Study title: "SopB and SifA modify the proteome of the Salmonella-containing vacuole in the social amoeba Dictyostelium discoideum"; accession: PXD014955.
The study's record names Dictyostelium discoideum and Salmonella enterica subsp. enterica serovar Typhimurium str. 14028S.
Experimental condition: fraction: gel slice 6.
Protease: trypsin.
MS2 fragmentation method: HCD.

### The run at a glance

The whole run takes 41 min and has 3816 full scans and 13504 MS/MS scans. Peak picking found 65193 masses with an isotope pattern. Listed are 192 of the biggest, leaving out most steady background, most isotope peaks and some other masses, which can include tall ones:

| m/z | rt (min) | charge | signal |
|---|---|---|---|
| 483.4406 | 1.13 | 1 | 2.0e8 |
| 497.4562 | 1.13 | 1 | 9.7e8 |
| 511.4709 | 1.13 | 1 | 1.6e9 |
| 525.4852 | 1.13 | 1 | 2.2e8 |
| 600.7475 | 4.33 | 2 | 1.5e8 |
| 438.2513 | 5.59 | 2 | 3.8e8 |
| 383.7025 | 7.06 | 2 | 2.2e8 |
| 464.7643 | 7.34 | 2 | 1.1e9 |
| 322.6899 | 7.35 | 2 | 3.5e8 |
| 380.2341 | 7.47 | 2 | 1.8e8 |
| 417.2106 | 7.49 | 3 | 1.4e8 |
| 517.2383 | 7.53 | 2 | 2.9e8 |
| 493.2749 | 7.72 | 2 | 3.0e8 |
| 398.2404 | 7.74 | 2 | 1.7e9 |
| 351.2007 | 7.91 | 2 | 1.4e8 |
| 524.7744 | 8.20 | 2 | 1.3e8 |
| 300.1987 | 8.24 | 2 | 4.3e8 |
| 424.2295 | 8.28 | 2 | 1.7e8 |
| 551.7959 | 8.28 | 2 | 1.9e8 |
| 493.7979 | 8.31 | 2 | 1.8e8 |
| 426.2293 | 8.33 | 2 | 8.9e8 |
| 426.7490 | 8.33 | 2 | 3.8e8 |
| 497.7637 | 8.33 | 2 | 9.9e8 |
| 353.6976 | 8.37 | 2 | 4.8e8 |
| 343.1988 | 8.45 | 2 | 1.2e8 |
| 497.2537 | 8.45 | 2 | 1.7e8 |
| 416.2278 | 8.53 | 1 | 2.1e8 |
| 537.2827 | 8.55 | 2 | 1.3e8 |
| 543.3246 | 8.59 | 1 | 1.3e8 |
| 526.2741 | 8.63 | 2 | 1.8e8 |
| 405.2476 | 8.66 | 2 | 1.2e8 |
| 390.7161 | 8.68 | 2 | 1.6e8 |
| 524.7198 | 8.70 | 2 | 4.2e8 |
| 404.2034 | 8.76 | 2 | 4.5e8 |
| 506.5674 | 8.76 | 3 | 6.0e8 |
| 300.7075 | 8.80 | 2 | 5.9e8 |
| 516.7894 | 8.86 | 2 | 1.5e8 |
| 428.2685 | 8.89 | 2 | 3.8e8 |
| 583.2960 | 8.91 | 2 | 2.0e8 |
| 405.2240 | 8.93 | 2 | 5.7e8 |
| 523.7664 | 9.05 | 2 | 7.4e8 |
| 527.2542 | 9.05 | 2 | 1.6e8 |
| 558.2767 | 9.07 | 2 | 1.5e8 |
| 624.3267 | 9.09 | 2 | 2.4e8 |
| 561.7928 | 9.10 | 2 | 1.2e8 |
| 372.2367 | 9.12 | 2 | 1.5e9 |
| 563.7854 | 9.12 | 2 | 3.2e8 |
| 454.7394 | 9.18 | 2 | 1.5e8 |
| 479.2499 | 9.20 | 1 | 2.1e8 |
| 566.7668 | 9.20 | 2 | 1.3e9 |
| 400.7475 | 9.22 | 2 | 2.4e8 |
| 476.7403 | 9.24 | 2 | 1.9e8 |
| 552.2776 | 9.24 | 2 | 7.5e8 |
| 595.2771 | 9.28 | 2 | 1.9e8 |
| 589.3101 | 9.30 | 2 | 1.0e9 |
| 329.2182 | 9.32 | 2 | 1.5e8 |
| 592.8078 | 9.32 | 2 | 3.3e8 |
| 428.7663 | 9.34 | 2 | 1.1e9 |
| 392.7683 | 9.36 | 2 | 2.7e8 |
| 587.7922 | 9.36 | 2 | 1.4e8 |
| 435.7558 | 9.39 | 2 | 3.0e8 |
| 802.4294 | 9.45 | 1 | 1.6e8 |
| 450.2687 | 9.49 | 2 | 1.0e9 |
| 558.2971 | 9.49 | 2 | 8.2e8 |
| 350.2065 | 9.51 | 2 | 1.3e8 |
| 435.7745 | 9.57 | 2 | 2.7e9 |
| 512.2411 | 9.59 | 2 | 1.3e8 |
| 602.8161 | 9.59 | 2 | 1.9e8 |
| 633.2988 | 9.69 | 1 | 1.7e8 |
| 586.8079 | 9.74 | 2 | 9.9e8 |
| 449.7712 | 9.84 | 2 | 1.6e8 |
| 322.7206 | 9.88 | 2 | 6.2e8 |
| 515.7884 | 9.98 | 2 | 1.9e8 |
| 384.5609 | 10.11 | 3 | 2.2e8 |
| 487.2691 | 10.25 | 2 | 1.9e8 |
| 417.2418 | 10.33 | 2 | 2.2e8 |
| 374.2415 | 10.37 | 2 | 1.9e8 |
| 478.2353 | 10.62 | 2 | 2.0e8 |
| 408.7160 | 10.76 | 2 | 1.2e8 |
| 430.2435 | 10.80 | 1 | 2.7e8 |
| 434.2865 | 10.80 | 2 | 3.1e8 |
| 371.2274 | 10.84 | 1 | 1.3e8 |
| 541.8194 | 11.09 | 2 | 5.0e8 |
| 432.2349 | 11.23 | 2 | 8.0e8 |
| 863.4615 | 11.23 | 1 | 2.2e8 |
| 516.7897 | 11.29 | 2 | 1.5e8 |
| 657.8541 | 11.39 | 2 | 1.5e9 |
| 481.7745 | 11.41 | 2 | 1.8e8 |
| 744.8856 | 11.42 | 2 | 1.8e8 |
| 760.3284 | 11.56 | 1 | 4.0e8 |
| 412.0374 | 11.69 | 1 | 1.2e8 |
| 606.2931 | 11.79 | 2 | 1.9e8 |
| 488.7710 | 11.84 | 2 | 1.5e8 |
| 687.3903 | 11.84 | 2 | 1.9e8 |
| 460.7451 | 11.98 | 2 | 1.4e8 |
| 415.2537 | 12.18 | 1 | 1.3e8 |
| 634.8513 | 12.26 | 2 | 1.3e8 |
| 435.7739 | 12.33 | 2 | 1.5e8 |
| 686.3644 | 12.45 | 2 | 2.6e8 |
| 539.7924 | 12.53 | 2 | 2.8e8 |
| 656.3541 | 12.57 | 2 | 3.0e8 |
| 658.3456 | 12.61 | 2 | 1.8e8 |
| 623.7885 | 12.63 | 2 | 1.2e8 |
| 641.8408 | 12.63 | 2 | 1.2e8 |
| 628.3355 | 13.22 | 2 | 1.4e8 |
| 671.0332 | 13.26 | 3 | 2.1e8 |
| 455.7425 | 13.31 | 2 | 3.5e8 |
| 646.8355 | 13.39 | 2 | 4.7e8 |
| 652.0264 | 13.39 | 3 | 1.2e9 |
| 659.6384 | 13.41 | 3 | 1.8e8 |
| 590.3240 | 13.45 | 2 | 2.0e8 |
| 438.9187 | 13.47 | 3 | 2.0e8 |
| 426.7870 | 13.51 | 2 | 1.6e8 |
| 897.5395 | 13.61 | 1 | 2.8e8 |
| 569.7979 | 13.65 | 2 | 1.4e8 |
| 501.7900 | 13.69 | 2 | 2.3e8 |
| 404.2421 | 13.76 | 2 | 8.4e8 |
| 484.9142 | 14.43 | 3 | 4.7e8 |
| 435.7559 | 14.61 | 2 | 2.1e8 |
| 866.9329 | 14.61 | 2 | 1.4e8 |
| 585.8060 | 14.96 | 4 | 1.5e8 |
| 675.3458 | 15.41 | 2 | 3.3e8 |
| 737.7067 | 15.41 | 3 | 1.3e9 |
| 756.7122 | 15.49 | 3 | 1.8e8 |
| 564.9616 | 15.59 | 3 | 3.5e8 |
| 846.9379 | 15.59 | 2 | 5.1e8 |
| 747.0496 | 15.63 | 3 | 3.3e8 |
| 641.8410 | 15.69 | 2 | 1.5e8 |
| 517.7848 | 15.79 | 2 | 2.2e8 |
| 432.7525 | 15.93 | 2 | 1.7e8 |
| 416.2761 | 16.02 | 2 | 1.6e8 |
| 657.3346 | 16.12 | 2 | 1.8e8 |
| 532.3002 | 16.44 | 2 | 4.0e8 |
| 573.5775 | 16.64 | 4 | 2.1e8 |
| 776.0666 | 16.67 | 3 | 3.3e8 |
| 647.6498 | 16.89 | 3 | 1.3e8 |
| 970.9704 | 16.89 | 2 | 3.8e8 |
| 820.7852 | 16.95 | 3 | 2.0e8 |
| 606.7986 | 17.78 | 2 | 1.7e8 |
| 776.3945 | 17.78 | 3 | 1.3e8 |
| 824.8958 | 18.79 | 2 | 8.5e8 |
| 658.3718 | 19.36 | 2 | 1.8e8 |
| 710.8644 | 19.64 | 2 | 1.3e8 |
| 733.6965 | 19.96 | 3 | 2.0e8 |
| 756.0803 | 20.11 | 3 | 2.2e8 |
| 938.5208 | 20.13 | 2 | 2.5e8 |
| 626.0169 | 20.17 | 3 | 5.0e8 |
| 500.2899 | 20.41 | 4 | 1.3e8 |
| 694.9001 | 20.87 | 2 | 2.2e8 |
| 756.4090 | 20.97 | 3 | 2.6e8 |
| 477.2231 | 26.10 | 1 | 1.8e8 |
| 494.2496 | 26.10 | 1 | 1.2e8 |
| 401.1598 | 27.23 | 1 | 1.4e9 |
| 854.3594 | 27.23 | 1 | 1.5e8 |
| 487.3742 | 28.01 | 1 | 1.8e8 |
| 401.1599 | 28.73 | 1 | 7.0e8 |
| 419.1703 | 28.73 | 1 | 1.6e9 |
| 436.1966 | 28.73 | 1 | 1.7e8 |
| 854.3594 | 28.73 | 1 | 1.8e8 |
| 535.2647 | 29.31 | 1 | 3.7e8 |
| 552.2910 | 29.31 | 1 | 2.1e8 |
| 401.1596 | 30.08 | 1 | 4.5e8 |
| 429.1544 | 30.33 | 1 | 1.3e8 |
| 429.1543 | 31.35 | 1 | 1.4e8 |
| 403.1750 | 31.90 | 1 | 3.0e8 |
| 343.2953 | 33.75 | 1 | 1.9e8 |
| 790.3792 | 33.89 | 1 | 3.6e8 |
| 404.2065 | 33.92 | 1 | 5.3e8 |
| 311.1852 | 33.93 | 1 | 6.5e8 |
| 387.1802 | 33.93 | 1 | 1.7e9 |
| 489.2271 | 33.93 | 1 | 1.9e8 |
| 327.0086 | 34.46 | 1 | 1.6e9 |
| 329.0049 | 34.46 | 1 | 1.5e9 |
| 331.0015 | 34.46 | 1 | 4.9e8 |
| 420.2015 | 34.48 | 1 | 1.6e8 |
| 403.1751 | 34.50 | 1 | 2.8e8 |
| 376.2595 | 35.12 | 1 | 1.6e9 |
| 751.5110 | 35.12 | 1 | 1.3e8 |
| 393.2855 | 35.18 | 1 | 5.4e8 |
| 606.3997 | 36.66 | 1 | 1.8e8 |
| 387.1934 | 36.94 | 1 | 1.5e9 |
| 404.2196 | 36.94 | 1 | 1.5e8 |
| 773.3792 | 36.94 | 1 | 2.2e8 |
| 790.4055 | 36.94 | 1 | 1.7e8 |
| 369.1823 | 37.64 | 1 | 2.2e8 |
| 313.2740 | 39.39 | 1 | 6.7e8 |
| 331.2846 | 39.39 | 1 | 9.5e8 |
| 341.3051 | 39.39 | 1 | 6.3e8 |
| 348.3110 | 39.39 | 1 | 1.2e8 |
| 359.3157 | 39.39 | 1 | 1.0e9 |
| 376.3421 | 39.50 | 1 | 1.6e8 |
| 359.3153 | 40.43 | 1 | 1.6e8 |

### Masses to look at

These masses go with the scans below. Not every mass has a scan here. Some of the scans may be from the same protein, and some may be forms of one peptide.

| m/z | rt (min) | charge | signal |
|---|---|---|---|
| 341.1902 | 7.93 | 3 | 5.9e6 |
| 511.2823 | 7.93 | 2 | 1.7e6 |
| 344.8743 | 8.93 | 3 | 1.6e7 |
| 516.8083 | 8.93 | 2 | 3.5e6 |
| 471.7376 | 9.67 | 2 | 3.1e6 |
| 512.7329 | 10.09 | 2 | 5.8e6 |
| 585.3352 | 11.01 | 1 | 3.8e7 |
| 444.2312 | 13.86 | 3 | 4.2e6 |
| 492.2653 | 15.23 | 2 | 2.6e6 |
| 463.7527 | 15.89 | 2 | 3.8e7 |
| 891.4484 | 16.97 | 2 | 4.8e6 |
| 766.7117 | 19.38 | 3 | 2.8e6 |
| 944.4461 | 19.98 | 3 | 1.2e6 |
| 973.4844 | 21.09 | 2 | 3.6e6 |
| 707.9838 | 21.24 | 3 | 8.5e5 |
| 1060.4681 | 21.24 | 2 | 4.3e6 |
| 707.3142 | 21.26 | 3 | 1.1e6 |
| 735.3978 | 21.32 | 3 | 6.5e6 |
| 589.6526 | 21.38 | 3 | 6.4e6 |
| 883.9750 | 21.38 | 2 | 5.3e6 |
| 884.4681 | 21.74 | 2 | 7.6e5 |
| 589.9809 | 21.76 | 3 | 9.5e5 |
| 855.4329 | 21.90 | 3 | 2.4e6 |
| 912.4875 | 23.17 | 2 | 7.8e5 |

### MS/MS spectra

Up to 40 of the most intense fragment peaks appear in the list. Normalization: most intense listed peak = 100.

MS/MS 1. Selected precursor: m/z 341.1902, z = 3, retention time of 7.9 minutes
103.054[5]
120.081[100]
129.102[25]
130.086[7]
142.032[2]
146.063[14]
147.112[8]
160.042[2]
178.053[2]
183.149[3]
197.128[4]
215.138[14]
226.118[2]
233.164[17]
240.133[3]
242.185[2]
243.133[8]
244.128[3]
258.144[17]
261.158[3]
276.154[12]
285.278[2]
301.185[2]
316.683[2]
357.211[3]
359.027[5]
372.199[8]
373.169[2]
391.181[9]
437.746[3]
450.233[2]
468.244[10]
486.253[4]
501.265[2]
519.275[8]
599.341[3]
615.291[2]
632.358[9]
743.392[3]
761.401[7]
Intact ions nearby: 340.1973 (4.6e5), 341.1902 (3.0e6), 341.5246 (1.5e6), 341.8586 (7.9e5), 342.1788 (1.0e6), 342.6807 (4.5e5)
Shortlist:
  FIEIKDEK	high
What each peak is:
120.081 imm(F)
129.102 y1-H2O
233.164 a2
258.144 y2-H2O
215.138 IE-CO internal
276.154 y2
391.181 y3
632.358 y5
243.133 IE internal
147.112 y1
519.275 y4
130.086 y1-NH3
761.401 y6
486.253 EIKD internal
437.746 y7++
357.211 IKD internal
261.158 b2
244.128 KD internal
743.392 y6-H2O
316.683 y5++
242.185 IK internal
501.265 y4-H2O
373.169 y3-H2O

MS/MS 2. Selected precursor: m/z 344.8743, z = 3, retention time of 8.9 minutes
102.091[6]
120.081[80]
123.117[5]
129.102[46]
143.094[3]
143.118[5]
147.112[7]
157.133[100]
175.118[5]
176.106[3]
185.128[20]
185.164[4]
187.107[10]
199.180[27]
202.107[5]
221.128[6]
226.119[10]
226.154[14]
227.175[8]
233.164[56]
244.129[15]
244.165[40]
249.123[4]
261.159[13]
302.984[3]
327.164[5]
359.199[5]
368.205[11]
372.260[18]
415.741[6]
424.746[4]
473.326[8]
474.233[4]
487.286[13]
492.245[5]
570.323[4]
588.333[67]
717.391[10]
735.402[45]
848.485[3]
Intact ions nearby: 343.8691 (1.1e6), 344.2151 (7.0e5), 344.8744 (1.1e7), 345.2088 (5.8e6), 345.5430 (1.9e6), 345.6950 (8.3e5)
Shortlist:
  ALLFTDKPK	high
What each peak is:
157.133 a2
120.081 imm(F)
588.333 y5
233.164 LF-CO internal
129.102 y1-H2O
735.402 y6
244.165 y2
199.180 LL-CO internal
185.128 b2
372.260 y3
244.129 DK internal
226.154 y2-H2O
261.159 LF internal
487.286 y4
368.205 y6++
717.391 y6-H2O
227.175 LL internal
147.112 y1
221.128 FT-CO internal
415.741 y7-H2O++
492.245 FTDK internal
359.199 y6-H2O++
570.323 y5-H2O
424.746 y7++
249.123 FT internal
848.485 y7

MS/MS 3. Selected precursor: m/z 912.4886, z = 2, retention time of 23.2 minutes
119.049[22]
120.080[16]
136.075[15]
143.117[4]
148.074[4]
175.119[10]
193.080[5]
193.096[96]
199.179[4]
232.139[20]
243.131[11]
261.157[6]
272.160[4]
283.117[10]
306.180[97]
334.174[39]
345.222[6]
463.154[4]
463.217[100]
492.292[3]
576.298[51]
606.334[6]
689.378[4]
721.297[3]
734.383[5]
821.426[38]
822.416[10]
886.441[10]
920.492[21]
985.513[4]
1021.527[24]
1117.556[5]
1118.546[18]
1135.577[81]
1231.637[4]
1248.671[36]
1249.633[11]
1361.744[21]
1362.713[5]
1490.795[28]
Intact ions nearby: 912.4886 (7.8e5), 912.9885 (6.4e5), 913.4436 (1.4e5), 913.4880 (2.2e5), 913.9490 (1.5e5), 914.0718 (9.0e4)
Shortlist:
  (+57.02)-YLELLNTVSQNFIGR	medium
What each peak is:
463.217 b3
306.180 a2
193.096 a1
1135.577 y10
576.298 b4
334.174 b2
821.426 y7
1248.671 y11
1490.795 y13
1021.527 y9
920.492 y8
1361.744 y12
232.139 y2
1118.546 y10-NH3
120.080 imm(F)
136.075 imm(Y)
243.131 LE internal
175.119 y1
606.334 y5
345.222 y3
261.157 FI internal
734.383 y6
1117.556 y10-H2O
1231.637 y11-NH3
985.513 b8-H2O
689.378 b5
492.292 y4

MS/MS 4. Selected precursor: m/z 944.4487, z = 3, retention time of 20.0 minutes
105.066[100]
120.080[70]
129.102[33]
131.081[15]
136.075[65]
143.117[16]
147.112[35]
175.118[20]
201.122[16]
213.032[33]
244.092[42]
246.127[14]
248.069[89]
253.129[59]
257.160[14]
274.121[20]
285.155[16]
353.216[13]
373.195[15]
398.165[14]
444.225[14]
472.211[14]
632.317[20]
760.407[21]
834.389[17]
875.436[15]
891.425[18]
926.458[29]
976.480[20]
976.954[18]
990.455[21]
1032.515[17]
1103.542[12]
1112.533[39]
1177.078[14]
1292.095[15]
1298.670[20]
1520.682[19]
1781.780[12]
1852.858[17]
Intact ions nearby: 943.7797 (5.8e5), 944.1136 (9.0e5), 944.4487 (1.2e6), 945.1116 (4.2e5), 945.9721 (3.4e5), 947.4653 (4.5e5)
Shortlist:
  SC(+57.02)STGLC(+57.02)IVALFDQSSIDDKELNEK via the M+2 peak	high
What each peak is:
248.069 b2
120.080 imm(F)
1112.533 y19++
147.112 y1
129.102 y1-H2O
926.458 y16++
760.407 y6
990.455 y8
632.317 y5
1520.682 y13
1032.515 y18++
834.389 y14++
875.436 y7
444.225 GLC(+57.02)I internal
1103.542 y9

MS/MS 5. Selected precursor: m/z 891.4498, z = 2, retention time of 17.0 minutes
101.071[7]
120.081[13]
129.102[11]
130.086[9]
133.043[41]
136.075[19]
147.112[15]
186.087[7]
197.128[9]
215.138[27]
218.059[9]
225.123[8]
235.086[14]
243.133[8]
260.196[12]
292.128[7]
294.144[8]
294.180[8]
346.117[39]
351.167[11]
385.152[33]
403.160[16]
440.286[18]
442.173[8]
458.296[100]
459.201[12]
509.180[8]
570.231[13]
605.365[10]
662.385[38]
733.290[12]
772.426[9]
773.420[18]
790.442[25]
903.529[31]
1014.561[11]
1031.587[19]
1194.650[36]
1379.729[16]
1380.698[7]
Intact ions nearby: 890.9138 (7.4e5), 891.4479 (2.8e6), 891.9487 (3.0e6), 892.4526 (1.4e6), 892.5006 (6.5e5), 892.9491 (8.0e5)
Shortlist:
  ELC(+57.02)GQYQIQGFPTLK	high
What each peak is:
458.296 y4
133.043 imm(C(cam))
346.117 C(+57.02)GQ internal
662.385 y6
1194.650 y10
385.152 b3-H2O
903.529 y8
215.138 a2
790.442 y7
1031.587 y9
136.075 imm(Y)
440.286 y4-H2O
773.420 y7-NH3
1379.729 y12
403.160 b3
147.112 y1
120.081 imm(F)
570.231 b5-H2O
733.290 b6-H2O
260.196 y2
459.201 LC(+57.02)GQ internal
129.102 y1-H2O
1014.561 y9-NH3
605.365 y5
130.086 y1-NH3
218.059 C(+57.02)G internal
772.426 y7-H2O
225.123 b2-H2O
442.173 b4-H2O
243.133 b2
509.180 C(+57.02)GQY internal
292.128 QY internal
186.087 GQ internal
101.071 imm(Q)

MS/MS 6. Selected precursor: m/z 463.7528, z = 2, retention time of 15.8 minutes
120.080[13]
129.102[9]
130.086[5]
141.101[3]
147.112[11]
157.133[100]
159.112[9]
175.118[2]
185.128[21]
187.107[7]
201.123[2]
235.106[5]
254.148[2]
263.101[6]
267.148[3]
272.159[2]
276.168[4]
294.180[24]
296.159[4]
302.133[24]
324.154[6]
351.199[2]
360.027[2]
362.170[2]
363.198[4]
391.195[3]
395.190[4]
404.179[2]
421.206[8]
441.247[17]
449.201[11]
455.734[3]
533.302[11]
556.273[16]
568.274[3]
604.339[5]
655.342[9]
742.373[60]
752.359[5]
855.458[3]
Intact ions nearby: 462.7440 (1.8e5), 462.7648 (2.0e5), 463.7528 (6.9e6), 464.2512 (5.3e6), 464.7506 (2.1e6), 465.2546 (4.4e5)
Shortlist:
  ALSVDFFK	high
What each peak is:
157.133 a2
742.373 y6
302.133 SVD internal
294.180 y2
185.128 b2
441.247 y3
556.273 y4
120.080 imm(F)
147.112 y1
449.201 SVDF internal
159.112 SV-CO internal
129.102 y1-H2O
655.342 y5
187.107 SV internal
263.101 DF internal
235.106 DF-CO internal
130.086 y1-NH3
276.168 y2-H2O
855.458 y7
254.148 b3-H2O
201.123 LS internal
362.170 VDF internal
272.159 b3

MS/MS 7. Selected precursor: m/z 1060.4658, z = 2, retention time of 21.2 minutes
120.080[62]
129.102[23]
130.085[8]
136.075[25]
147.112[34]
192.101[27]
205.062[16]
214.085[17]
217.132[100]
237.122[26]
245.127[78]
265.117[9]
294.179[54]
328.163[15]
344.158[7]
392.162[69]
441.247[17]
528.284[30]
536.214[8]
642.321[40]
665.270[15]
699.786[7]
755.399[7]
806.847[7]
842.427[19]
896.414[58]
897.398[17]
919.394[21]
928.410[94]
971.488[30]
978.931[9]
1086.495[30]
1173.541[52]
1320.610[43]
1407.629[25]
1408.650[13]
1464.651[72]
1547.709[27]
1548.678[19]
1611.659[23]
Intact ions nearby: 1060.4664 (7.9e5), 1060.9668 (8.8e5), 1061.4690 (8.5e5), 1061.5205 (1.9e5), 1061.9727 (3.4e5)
Shortlist:
  YTPFM(+15.99)GSFSDESLNSFFK	high
What each peak is:
217.132 PF-CO internal
928.410 y16++
245.127 PF internal
1464.651 y13
392.162 PFM(+15.99) internal
120.080 imm(F)
896.414 y16-CH4SO++
294.179 y2
1173.541 y10
1320.610 y11
642.321 y5
147.112 y1
1086.495 y9
528.284 y4
971.488 y8
237.122 a2
1407.629 y12
136.075 imm(Y)
1611.659 y14
129.102 y1-H2O
919.394 y16-H2O++
842.427 y7
441.247 y3
205.062 M(+15.99)G internal
978.931 y17++
265.117 b2
536.214 PFM(+15.99)GS internal
130.085 y1-NH3
755.399 y6
344.158 b3-H2O

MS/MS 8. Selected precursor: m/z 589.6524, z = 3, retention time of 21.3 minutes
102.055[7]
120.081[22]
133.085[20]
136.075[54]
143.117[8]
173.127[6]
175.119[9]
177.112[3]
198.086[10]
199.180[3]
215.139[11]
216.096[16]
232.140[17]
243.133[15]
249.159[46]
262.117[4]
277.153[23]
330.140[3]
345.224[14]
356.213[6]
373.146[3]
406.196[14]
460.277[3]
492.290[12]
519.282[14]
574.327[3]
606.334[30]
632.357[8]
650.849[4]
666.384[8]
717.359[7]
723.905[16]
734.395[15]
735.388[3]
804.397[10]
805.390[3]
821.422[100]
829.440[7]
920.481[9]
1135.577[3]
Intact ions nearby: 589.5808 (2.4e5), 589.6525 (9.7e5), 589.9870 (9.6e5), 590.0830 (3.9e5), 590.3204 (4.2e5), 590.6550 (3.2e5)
Shortlist:
  YLELLNTVSQNFIGR	high
What each peak is:
821.422 y7
136.075 imm(Y)
249.159 a2
606.334 y5
277.153 b2
120.081 imm(F)
232.140 y2
216.096 NT internal
243.133 LE internal
734.395 y6
406.196 b3
345.224 y3
519.282 b4
492.290 y4
215.139 LE-CO internal
198.086 NT-H2O internal
804.397 y7-NH3
175.119 y1
920.481 y8
632.357 b5
102.055 imm(E)
829.440 b7-H2O
717.359 y6-NH3
262.117 NF internal
330.140 SQN internal
1135.577 y10

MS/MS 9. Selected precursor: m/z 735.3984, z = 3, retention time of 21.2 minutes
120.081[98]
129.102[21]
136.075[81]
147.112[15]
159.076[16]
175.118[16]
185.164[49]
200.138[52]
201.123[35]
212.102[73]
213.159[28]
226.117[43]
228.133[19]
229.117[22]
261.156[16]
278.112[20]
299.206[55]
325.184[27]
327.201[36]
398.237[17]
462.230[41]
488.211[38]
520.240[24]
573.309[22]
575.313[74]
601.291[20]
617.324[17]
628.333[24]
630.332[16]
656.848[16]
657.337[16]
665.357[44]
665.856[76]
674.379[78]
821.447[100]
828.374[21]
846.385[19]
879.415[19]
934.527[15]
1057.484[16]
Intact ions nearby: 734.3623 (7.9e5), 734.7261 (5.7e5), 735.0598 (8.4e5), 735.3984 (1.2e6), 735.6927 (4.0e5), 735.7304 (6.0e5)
Shortlist:
  IVPQFDLSGTPNIFVINNSK via the M+1 peak	fairly high
What each peak is:
821.447 y7
120.081 imm(F)
674.379 y6
575.313 y5
185.164 a2
462.230 y4
488.211 PQFD internal
327.201 VIN internal
213.159 b2
325.184 VPQ internal
573.309 y10++
129.102 y1-H2O
601.291 PQFDL internal
147.112 y1
934.527 y8

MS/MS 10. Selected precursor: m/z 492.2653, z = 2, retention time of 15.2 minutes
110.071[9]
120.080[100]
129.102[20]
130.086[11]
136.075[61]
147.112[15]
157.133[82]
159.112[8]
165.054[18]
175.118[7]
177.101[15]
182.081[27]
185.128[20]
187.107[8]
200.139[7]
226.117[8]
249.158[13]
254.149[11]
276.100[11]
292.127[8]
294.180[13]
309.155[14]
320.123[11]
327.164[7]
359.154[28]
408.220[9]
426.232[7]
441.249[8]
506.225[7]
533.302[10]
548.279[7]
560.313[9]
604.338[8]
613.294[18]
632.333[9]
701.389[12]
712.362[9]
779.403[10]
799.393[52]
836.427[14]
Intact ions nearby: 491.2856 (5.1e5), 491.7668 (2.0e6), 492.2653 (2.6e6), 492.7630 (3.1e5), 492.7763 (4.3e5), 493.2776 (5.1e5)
Compared with scan 6, the neutral mass is about 57.03 Da heavier. Recurring here: that scan's b2, y1, y2 and y3. Moved by the same mass: scan 6's y4 to 613.294, y5 to 712.362, y6 to 799.393.
Shortlist:
  ALSVD(+57.02)FFK	fairly high
What each peak is:
120.080 imm(F)
157.133 a2
799.393 y6
359.154 SVD(+57.02) internal
185.128 b2
129.102 y1-H2O
613.294 y4
147.112 y1
294.180 y2
130.086 y1-NH3
254.149 b3-H2O
320.123 D(+57.02)F internal
712.362 y5
441.249 y3
187.107 SV internal
159.112 SV-CO internal
292.127 D(+57.02)F-CO internal
506.225 SVD(+57.02)F internal

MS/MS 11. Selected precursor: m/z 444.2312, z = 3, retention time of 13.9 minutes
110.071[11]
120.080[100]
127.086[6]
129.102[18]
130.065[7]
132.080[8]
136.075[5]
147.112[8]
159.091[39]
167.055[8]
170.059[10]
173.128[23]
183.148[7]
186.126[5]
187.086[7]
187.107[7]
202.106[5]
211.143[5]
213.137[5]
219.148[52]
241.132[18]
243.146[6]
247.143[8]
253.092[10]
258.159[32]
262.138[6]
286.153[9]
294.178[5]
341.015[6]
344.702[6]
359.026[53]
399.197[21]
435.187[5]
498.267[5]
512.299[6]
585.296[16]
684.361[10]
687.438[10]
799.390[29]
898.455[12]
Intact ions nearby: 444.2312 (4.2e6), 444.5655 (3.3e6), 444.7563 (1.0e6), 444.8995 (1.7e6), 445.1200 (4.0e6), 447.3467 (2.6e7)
Shortlist:
  FVWVDVSVHDK	high
What each peak is:
120.080 imm(F)
219.148 a2
159.091 imm(W)
258.159 VW-CO internal
799.390 y7
399.197 y3
129.102 y1-H2O
585.296 y5
898.455 y8
110.071 imm(H)
253.092 HD internal
684.361 y6
286.153 VW internal
247.143 b2
147.112 y1
187.107 VS internal
262.138 y2
498.267 y4

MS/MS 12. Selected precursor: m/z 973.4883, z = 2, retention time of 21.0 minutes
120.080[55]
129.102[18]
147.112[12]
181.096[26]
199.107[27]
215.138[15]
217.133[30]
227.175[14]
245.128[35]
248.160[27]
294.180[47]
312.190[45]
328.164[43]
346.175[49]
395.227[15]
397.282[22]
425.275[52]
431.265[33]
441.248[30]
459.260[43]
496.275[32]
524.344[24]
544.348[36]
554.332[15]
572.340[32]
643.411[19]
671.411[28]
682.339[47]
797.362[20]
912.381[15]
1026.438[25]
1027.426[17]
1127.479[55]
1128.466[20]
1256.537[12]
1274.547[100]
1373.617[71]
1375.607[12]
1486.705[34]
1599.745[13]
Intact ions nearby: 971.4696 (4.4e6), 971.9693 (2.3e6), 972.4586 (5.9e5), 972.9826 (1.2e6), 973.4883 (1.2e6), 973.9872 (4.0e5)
Shortlist:
  FPTLLVFTNDDGETFTK via the M+1 peak	high
What each peak is:
1274.547 y11
1373.617 y12
120.080 imm(F)
1127.479 y10
425.275 PTLL internal
346.175 b3
294.180 PTL-H2O internal
682.339 y6
312.190 PTL internal
459.260 b4
328.164 b3-H2O
544.348 a5
245.128 b2
1486.705 y13
431.265 a4
496.275 y4
572.340 b5
217.133 a2
441.248 b4-H2O
671.411 b6
199.107 PT internal
248.160 y2
181.096 PT-H2O internal
1026.438 y9
524.344 PTLLV internal
797.362 y7
129.102 y1-H2O
215.138 TL internal
395.227 y3
554.332 b5-H2O
912.381 y8
227.175 LL internal
1256.537 y11-H2O
147.112 y1

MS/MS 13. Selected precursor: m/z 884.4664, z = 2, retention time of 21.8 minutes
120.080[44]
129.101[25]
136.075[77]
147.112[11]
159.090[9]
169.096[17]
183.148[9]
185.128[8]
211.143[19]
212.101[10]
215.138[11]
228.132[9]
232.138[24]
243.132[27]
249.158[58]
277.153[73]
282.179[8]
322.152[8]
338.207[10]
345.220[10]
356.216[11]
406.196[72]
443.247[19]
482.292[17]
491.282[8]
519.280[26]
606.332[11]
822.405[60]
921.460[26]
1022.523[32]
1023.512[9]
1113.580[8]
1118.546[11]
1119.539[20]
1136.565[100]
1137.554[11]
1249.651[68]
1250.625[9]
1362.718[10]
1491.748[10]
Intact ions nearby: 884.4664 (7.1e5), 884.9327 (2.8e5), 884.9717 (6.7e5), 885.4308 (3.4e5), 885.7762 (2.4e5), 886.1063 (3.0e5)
Against scan 8, this peptide measures about 0.98 Da heavier. Shared peaks include scan 8's b2, b3, b4, y2, y3 and y5. Moved by the same mass: that scan's y7 to 822.405, y10 to 1136.565.
Shortlist:
  YLELLNTVSQ(+0.98)NFIGR	fairly high
What each peak is:
1136.565 y10
136.075 imm(Y)
277.153 b2
406.196 b3
1249.651 y11
822.405 y7
249.158 a2
120.080 imm(F)
1022.523 y9
243.132 LE internal
519.280 b4
232.138 y2
1119.539 y10-NH3
215.138 LE-CO internal
356.216 LEL internal
1118.546 y10-H2O
606.332 y5
1362.718 y12
338.207 LEL-H2O internal
345.220 y3
228.132 LN internal
491.282 a4

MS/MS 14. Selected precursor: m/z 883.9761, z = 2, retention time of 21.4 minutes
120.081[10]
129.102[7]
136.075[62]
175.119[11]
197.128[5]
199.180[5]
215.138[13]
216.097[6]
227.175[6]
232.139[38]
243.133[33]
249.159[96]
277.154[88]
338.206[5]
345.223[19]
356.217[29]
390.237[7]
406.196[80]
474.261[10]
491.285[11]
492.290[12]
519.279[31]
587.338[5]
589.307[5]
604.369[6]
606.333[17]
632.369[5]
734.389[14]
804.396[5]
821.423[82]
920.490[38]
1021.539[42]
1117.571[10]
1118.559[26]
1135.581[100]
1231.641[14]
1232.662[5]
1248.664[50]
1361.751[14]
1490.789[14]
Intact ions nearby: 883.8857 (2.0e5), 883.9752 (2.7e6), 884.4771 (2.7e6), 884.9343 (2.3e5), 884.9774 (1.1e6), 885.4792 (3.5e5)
Same neutral mass as scan 8, at another charge and at about the same time. Recurring here: that scan's y2, y3, y4, y5, y6, y7, y8 and y10.
Shortlist:
  YLELLNTVSQNFIGR	high
What each peak is:
1135.581 y10
249.159 a2
277.154 b2
821.423 y7
406.196 b3
136.075 imm(Y)
1248.664 y11
1021.539 y9
920.490 y8
232.139 y2
243.133 LE internal
519.279 b4
356.217 LEL internal
1118.559 y10-NH3
345.223 y3
606.333 y5
1490.789 y13
1231.641 y11-NH3
1361.751 y12
734.389 y6
215.138 LE-CO internal
492.290 y4
491.285 a4
175.119 y1
1117.571 y10-H2O
120.081 imm(F)
604.369 a5
216.097 NT internal
227.175 LL internal
199.180 LL-CO internal
804.396 y7-NH3
632.369 b5
589.307 y5-NH3
338.206 LEL-H2O internal

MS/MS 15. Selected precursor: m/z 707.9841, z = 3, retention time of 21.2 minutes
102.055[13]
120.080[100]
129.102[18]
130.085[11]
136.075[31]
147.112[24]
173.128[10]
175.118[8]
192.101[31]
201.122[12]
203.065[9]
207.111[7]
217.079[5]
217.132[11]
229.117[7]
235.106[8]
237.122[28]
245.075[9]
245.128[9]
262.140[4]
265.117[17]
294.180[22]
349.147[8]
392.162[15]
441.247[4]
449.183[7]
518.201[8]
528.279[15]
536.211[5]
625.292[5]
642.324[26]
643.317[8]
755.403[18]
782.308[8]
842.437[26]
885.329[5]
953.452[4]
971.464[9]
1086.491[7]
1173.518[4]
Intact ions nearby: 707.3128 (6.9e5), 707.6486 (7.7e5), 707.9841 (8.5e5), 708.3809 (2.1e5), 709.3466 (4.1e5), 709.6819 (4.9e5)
Shortlist:
  YTPFM(+15.99)GSFSDESLNSFFK via the M+2 peak	high
What each peak is:
120.080 imm(F)
136.075 imm(Y)
237.122 a2
842.437 y7
642.324 y5
147.112 y1
294.180 y2
755.403 y6
129.102 y1-H2O
265.117 b2
528.279 y4
392.162 PFM(+15.99) internal
102.055 imm(E)
201.122 SL internal
130.085 y1-NH3
217.132 PF-CO internal
173.128 SL-CO internal
203.065 SD internal
245.128 PF internal
245.075 DE internal
782.308 b7-H2O
235.106 SF internal
349.147 NSF internal
449.183 PFM(+15.99)G internal
207.111 SF-CO internal
625.292 y5-NH3
217.079 ES internal
536.211 PFM(+15.99)GS internal
441.247 y3

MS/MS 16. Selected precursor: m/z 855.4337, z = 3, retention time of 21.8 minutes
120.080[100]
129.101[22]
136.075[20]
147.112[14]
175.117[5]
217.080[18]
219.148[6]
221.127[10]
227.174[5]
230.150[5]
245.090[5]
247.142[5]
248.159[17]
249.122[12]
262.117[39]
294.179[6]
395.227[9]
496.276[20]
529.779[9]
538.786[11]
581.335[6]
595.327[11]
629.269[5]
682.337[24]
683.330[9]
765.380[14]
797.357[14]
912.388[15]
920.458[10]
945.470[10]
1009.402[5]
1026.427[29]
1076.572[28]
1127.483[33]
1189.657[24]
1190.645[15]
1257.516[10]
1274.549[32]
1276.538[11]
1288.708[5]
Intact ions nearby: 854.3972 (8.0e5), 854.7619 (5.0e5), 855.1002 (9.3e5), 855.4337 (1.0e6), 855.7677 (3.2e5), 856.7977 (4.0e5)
Shortlist:
  FNIDKFPTLLVFTNDDGETFTK via the M+2 peak	high
What each peak is:
120.080 imm(F)
262.117 b2
1127.483 y10
1274.549 y11
1026.427 y9
1076.572 b9
682.337 y6
1189.657 b10
129.101 y1-H2O
496.276 y4
248.159 y2
912.388 y8
147.112 y1
765.380 b6
797.357 y7
249.122 FT internal
538.786 b9++
595.327 b10++
1257.516 y11-NH3
221.127 FT-CO internal
945.470 b8-H2O
395.227 y3
529.779 b9-H2O++
219.148 VF-CO internal
629.269 y11-NH3++
1288.708 b11
1009.402 y9-NH3
230.150 y2-H2O
227.174 LL internal
247.142 VF internal
245.090 b2-NH3

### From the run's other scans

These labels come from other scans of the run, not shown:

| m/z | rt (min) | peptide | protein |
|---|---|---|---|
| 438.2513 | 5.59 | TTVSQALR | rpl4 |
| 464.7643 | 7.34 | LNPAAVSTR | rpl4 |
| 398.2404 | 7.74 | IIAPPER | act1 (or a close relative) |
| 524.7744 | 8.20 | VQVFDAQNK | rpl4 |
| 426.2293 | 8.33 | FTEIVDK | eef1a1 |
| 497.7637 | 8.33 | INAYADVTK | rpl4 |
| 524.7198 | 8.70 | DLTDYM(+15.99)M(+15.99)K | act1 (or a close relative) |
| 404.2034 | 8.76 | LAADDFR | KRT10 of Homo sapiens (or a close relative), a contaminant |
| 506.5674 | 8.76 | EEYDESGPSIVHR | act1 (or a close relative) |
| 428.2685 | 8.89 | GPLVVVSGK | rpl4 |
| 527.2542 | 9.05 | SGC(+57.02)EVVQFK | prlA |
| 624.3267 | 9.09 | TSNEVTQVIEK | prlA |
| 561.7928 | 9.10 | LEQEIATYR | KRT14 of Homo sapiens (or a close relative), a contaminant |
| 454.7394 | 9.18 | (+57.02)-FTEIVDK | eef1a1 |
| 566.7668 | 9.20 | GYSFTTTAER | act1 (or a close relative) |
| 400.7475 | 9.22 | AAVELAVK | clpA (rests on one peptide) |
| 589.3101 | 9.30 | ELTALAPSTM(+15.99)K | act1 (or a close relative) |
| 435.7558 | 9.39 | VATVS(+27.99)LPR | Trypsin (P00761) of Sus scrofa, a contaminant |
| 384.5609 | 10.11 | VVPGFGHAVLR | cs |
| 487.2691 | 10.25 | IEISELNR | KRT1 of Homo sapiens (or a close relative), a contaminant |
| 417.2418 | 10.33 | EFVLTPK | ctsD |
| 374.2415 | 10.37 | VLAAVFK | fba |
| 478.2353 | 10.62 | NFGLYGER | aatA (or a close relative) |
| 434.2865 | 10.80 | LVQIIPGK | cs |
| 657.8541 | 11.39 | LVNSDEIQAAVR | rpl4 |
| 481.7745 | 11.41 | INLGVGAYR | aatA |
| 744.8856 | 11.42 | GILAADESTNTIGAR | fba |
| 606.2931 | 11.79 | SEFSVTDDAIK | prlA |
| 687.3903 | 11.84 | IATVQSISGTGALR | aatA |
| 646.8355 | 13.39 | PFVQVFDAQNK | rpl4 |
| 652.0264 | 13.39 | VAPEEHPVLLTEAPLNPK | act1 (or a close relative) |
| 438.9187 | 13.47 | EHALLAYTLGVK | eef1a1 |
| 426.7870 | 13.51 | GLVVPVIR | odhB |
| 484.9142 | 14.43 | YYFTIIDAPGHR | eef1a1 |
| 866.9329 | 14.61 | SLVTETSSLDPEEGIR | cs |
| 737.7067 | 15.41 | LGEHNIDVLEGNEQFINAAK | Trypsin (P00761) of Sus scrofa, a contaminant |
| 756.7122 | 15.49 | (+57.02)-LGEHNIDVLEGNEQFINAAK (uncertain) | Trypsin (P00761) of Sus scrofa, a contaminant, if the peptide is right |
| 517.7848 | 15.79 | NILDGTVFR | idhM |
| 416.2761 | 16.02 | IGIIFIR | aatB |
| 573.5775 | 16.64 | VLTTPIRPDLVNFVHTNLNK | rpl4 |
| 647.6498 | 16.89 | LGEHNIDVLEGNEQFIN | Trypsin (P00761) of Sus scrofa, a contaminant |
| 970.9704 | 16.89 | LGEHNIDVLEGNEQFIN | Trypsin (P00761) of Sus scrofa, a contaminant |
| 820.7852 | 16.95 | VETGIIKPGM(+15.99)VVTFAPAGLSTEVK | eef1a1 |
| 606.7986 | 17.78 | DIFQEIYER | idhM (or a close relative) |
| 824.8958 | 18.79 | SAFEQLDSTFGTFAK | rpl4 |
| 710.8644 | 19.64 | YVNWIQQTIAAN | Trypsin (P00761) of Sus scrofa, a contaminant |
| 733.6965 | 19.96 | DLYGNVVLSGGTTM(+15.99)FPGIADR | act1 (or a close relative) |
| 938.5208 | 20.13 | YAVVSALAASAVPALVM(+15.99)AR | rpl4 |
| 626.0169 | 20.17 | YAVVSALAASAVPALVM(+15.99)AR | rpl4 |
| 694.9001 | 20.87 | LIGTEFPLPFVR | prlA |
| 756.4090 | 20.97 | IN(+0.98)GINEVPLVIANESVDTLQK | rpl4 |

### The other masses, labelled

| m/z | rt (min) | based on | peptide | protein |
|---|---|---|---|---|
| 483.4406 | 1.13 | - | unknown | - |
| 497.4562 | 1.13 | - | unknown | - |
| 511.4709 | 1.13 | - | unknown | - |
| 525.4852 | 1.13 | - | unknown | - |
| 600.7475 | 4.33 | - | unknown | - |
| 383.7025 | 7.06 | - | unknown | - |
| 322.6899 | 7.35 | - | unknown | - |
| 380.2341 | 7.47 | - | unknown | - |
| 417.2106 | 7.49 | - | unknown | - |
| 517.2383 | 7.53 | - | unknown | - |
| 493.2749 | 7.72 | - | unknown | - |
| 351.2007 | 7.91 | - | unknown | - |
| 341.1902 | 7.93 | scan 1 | FIEIKDEK | DDB_G0275025 |
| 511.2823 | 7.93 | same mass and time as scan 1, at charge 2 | FIEIKDEK | DDB_G0275025 |
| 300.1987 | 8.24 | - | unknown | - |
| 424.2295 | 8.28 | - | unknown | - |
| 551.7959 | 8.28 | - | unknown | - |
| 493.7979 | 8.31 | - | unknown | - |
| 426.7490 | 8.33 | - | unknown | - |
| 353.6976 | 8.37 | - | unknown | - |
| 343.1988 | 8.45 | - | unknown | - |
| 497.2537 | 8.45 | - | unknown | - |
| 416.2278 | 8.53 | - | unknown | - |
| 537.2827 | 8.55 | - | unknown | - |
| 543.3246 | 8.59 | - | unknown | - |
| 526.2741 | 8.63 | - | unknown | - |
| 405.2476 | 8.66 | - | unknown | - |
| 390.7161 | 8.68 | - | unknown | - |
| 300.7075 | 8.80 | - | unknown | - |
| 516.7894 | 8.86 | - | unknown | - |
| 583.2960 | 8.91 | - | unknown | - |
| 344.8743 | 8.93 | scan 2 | ALLFTDKPK | DDB_G0275025 |
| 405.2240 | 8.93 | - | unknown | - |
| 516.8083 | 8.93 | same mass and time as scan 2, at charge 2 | ALLFTDKPK | DDB_G0275025 |
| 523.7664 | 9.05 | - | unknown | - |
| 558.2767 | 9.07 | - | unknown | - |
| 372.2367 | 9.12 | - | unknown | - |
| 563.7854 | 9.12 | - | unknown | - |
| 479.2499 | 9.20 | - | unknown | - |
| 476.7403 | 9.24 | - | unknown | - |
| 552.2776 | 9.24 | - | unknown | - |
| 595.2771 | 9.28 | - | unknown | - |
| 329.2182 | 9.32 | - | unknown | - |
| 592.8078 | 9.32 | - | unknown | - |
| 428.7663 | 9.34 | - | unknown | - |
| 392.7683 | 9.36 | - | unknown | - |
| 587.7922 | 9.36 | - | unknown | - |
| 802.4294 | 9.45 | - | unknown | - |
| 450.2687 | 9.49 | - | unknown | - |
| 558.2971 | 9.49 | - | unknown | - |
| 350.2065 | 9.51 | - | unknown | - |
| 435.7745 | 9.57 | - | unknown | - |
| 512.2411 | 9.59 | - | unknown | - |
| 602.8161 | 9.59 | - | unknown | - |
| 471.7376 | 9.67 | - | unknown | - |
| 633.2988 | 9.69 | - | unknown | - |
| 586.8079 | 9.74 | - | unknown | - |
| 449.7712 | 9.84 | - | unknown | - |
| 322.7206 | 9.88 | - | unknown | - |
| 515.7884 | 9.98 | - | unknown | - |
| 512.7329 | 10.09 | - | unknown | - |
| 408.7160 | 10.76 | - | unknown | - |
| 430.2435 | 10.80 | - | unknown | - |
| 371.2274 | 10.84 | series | likely an ethoxylated polymer, in a series 44.026 Da apart in neutral mass | - |
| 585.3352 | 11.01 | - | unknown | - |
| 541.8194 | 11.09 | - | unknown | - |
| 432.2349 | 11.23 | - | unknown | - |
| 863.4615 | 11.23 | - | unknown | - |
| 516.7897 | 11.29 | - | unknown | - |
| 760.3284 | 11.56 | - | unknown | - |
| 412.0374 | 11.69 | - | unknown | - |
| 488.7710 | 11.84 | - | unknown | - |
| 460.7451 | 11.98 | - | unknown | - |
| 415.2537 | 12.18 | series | likely an ethoxylated polymer, in a series 44.026 Da apart in neutral mass | - |
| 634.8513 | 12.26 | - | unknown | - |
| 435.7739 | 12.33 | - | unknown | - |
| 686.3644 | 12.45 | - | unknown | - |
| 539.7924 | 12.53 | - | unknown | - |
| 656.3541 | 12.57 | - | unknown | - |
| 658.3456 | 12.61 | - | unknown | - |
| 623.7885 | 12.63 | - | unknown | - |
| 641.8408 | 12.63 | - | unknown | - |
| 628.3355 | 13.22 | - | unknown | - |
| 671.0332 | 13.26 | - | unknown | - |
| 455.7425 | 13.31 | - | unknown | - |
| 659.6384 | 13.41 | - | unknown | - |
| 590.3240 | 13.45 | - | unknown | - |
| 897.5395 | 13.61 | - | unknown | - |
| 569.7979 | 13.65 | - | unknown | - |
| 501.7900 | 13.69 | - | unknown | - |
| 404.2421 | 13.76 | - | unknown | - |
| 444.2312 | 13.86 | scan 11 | FVWVDVSVHDK | DDB_G0275025 |
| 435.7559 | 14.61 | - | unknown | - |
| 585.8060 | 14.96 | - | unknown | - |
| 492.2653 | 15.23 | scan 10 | ALSVD(+57.02)FFK | DDB_G0275025 |
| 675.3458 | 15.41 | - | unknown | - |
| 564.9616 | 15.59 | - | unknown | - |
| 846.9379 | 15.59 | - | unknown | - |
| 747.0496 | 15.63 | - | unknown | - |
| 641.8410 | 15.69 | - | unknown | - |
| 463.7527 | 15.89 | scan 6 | ALSVDFFK | DDB_G0275025 |
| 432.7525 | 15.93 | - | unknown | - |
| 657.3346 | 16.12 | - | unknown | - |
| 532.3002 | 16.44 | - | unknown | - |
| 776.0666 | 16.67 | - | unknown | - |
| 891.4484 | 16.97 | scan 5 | ELC(+57.02)GQYQIQGFPTLK | DDB_G0275025 |
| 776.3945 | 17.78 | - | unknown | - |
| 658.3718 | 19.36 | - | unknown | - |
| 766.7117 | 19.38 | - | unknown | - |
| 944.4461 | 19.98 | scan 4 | SC(+57.02)STGLC(+57.02)IVALFDQSSIDDKELNEK via the M+2 peak | DDB_G0275025 |
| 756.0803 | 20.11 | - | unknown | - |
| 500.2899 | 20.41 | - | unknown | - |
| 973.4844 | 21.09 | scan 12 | FPTLLVFTNDDGETFTK via the M+1 peak | DDB_G0275025 |
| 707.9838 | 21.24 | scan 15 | YTPFM(+15.99)GSFSDESLNSFFK via the M+2 peak | DDB_G0275025 |
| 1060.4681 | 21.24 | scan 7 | YTPFM(+15.99)GSFSDESLNSFFK | DDB_G0275025 |
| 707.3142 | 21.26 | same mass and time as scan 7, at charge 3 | YTPFM(+15.99)GSFSDESLNSFFK | DDB_G0275025 |
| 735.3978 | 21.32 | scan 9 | IVPQFDLSGTPNIFVINNSK via the M+1 peak | DDB_G0275025 |
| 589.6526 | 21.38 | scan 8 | YLELLNTVSQNFIGR | DDB_G0275025 |
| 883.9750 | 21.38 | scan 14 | YLELLNTVSQNFIGR | DDB_G0275025 |
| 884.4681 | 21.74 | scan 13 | YLELLNTVSQ(+0.98)NFIGR | DDB_G0275025 |
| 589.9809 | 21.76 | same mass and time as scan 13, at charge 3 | YLELLNTVSQ(+0.98)NFIGR | DDB_G0275025 |
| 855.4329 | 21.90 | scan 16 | FNIDKFPTLLVFTNDDGETFTK via the M+2 peak | DDB_G0275025 |
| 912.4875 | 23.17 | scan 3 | (+57.02)-YLELLNTVSQNFIGR (uncertain) | DDB_G0275025, if the peptide is right |
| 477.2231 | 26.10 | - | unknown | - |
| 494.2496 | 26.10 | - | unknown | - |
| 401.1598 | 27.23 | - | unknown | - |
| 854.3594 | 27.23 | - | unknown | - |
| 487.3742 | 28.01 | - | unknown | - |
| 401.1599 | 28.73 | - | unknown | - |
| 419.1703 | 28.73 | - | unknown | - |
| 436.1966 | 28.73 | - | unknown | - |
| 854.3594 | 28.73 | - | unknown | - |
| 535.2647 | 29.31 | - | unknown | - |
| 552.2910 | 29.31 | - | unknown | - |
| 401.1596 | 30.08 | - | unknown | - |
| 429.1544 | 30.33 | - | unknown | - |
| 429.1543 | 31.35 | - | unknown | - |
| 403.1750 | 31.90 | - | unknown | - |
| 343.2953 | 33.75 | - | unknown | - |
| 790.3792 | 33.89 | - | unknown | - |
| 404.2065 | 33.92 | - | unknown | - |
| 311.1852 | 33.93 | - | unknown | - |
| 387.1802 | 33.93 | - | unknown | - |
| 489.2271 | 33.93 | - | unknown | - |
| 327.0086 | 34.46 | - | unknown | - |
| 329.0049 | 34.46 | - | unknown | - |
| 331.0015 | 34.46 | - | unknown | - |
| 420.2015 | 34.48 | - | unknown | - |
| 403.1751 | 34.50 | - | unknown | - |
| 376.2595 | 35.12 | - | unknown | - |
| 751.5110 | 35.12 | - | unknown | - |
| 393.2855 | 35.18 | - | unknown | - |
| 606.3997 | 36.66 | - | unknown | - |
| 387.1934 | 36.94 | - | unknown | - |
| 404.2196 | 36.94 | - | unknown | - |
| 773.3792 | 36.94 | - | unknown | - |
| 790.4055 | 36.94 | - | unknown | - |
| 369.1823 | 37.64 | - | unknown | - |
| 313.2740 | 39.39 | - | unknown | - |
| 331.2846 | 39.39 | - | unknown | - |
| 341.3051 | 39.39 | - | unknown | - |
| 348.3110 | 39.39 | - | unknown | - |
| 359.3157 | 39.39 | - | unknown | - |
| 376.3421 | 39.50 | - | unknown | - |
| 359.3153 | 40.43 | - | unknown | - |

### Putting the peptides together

- Scans 1, 2, 4, 5, 6, 7, 8, 9, 10, 11, 12, 13, 14, 15 and 16: 11 peptides of Putative protein disulfide-isomerase DDB_G0275025 (DDB_G0275025, Q869Z0). These scans cover residues 90-104, 163-171, 178-185, 203-224, 276-283, 288-327, 330-360 and 363-380 of its 409 residues. Scan 3 may belong here too.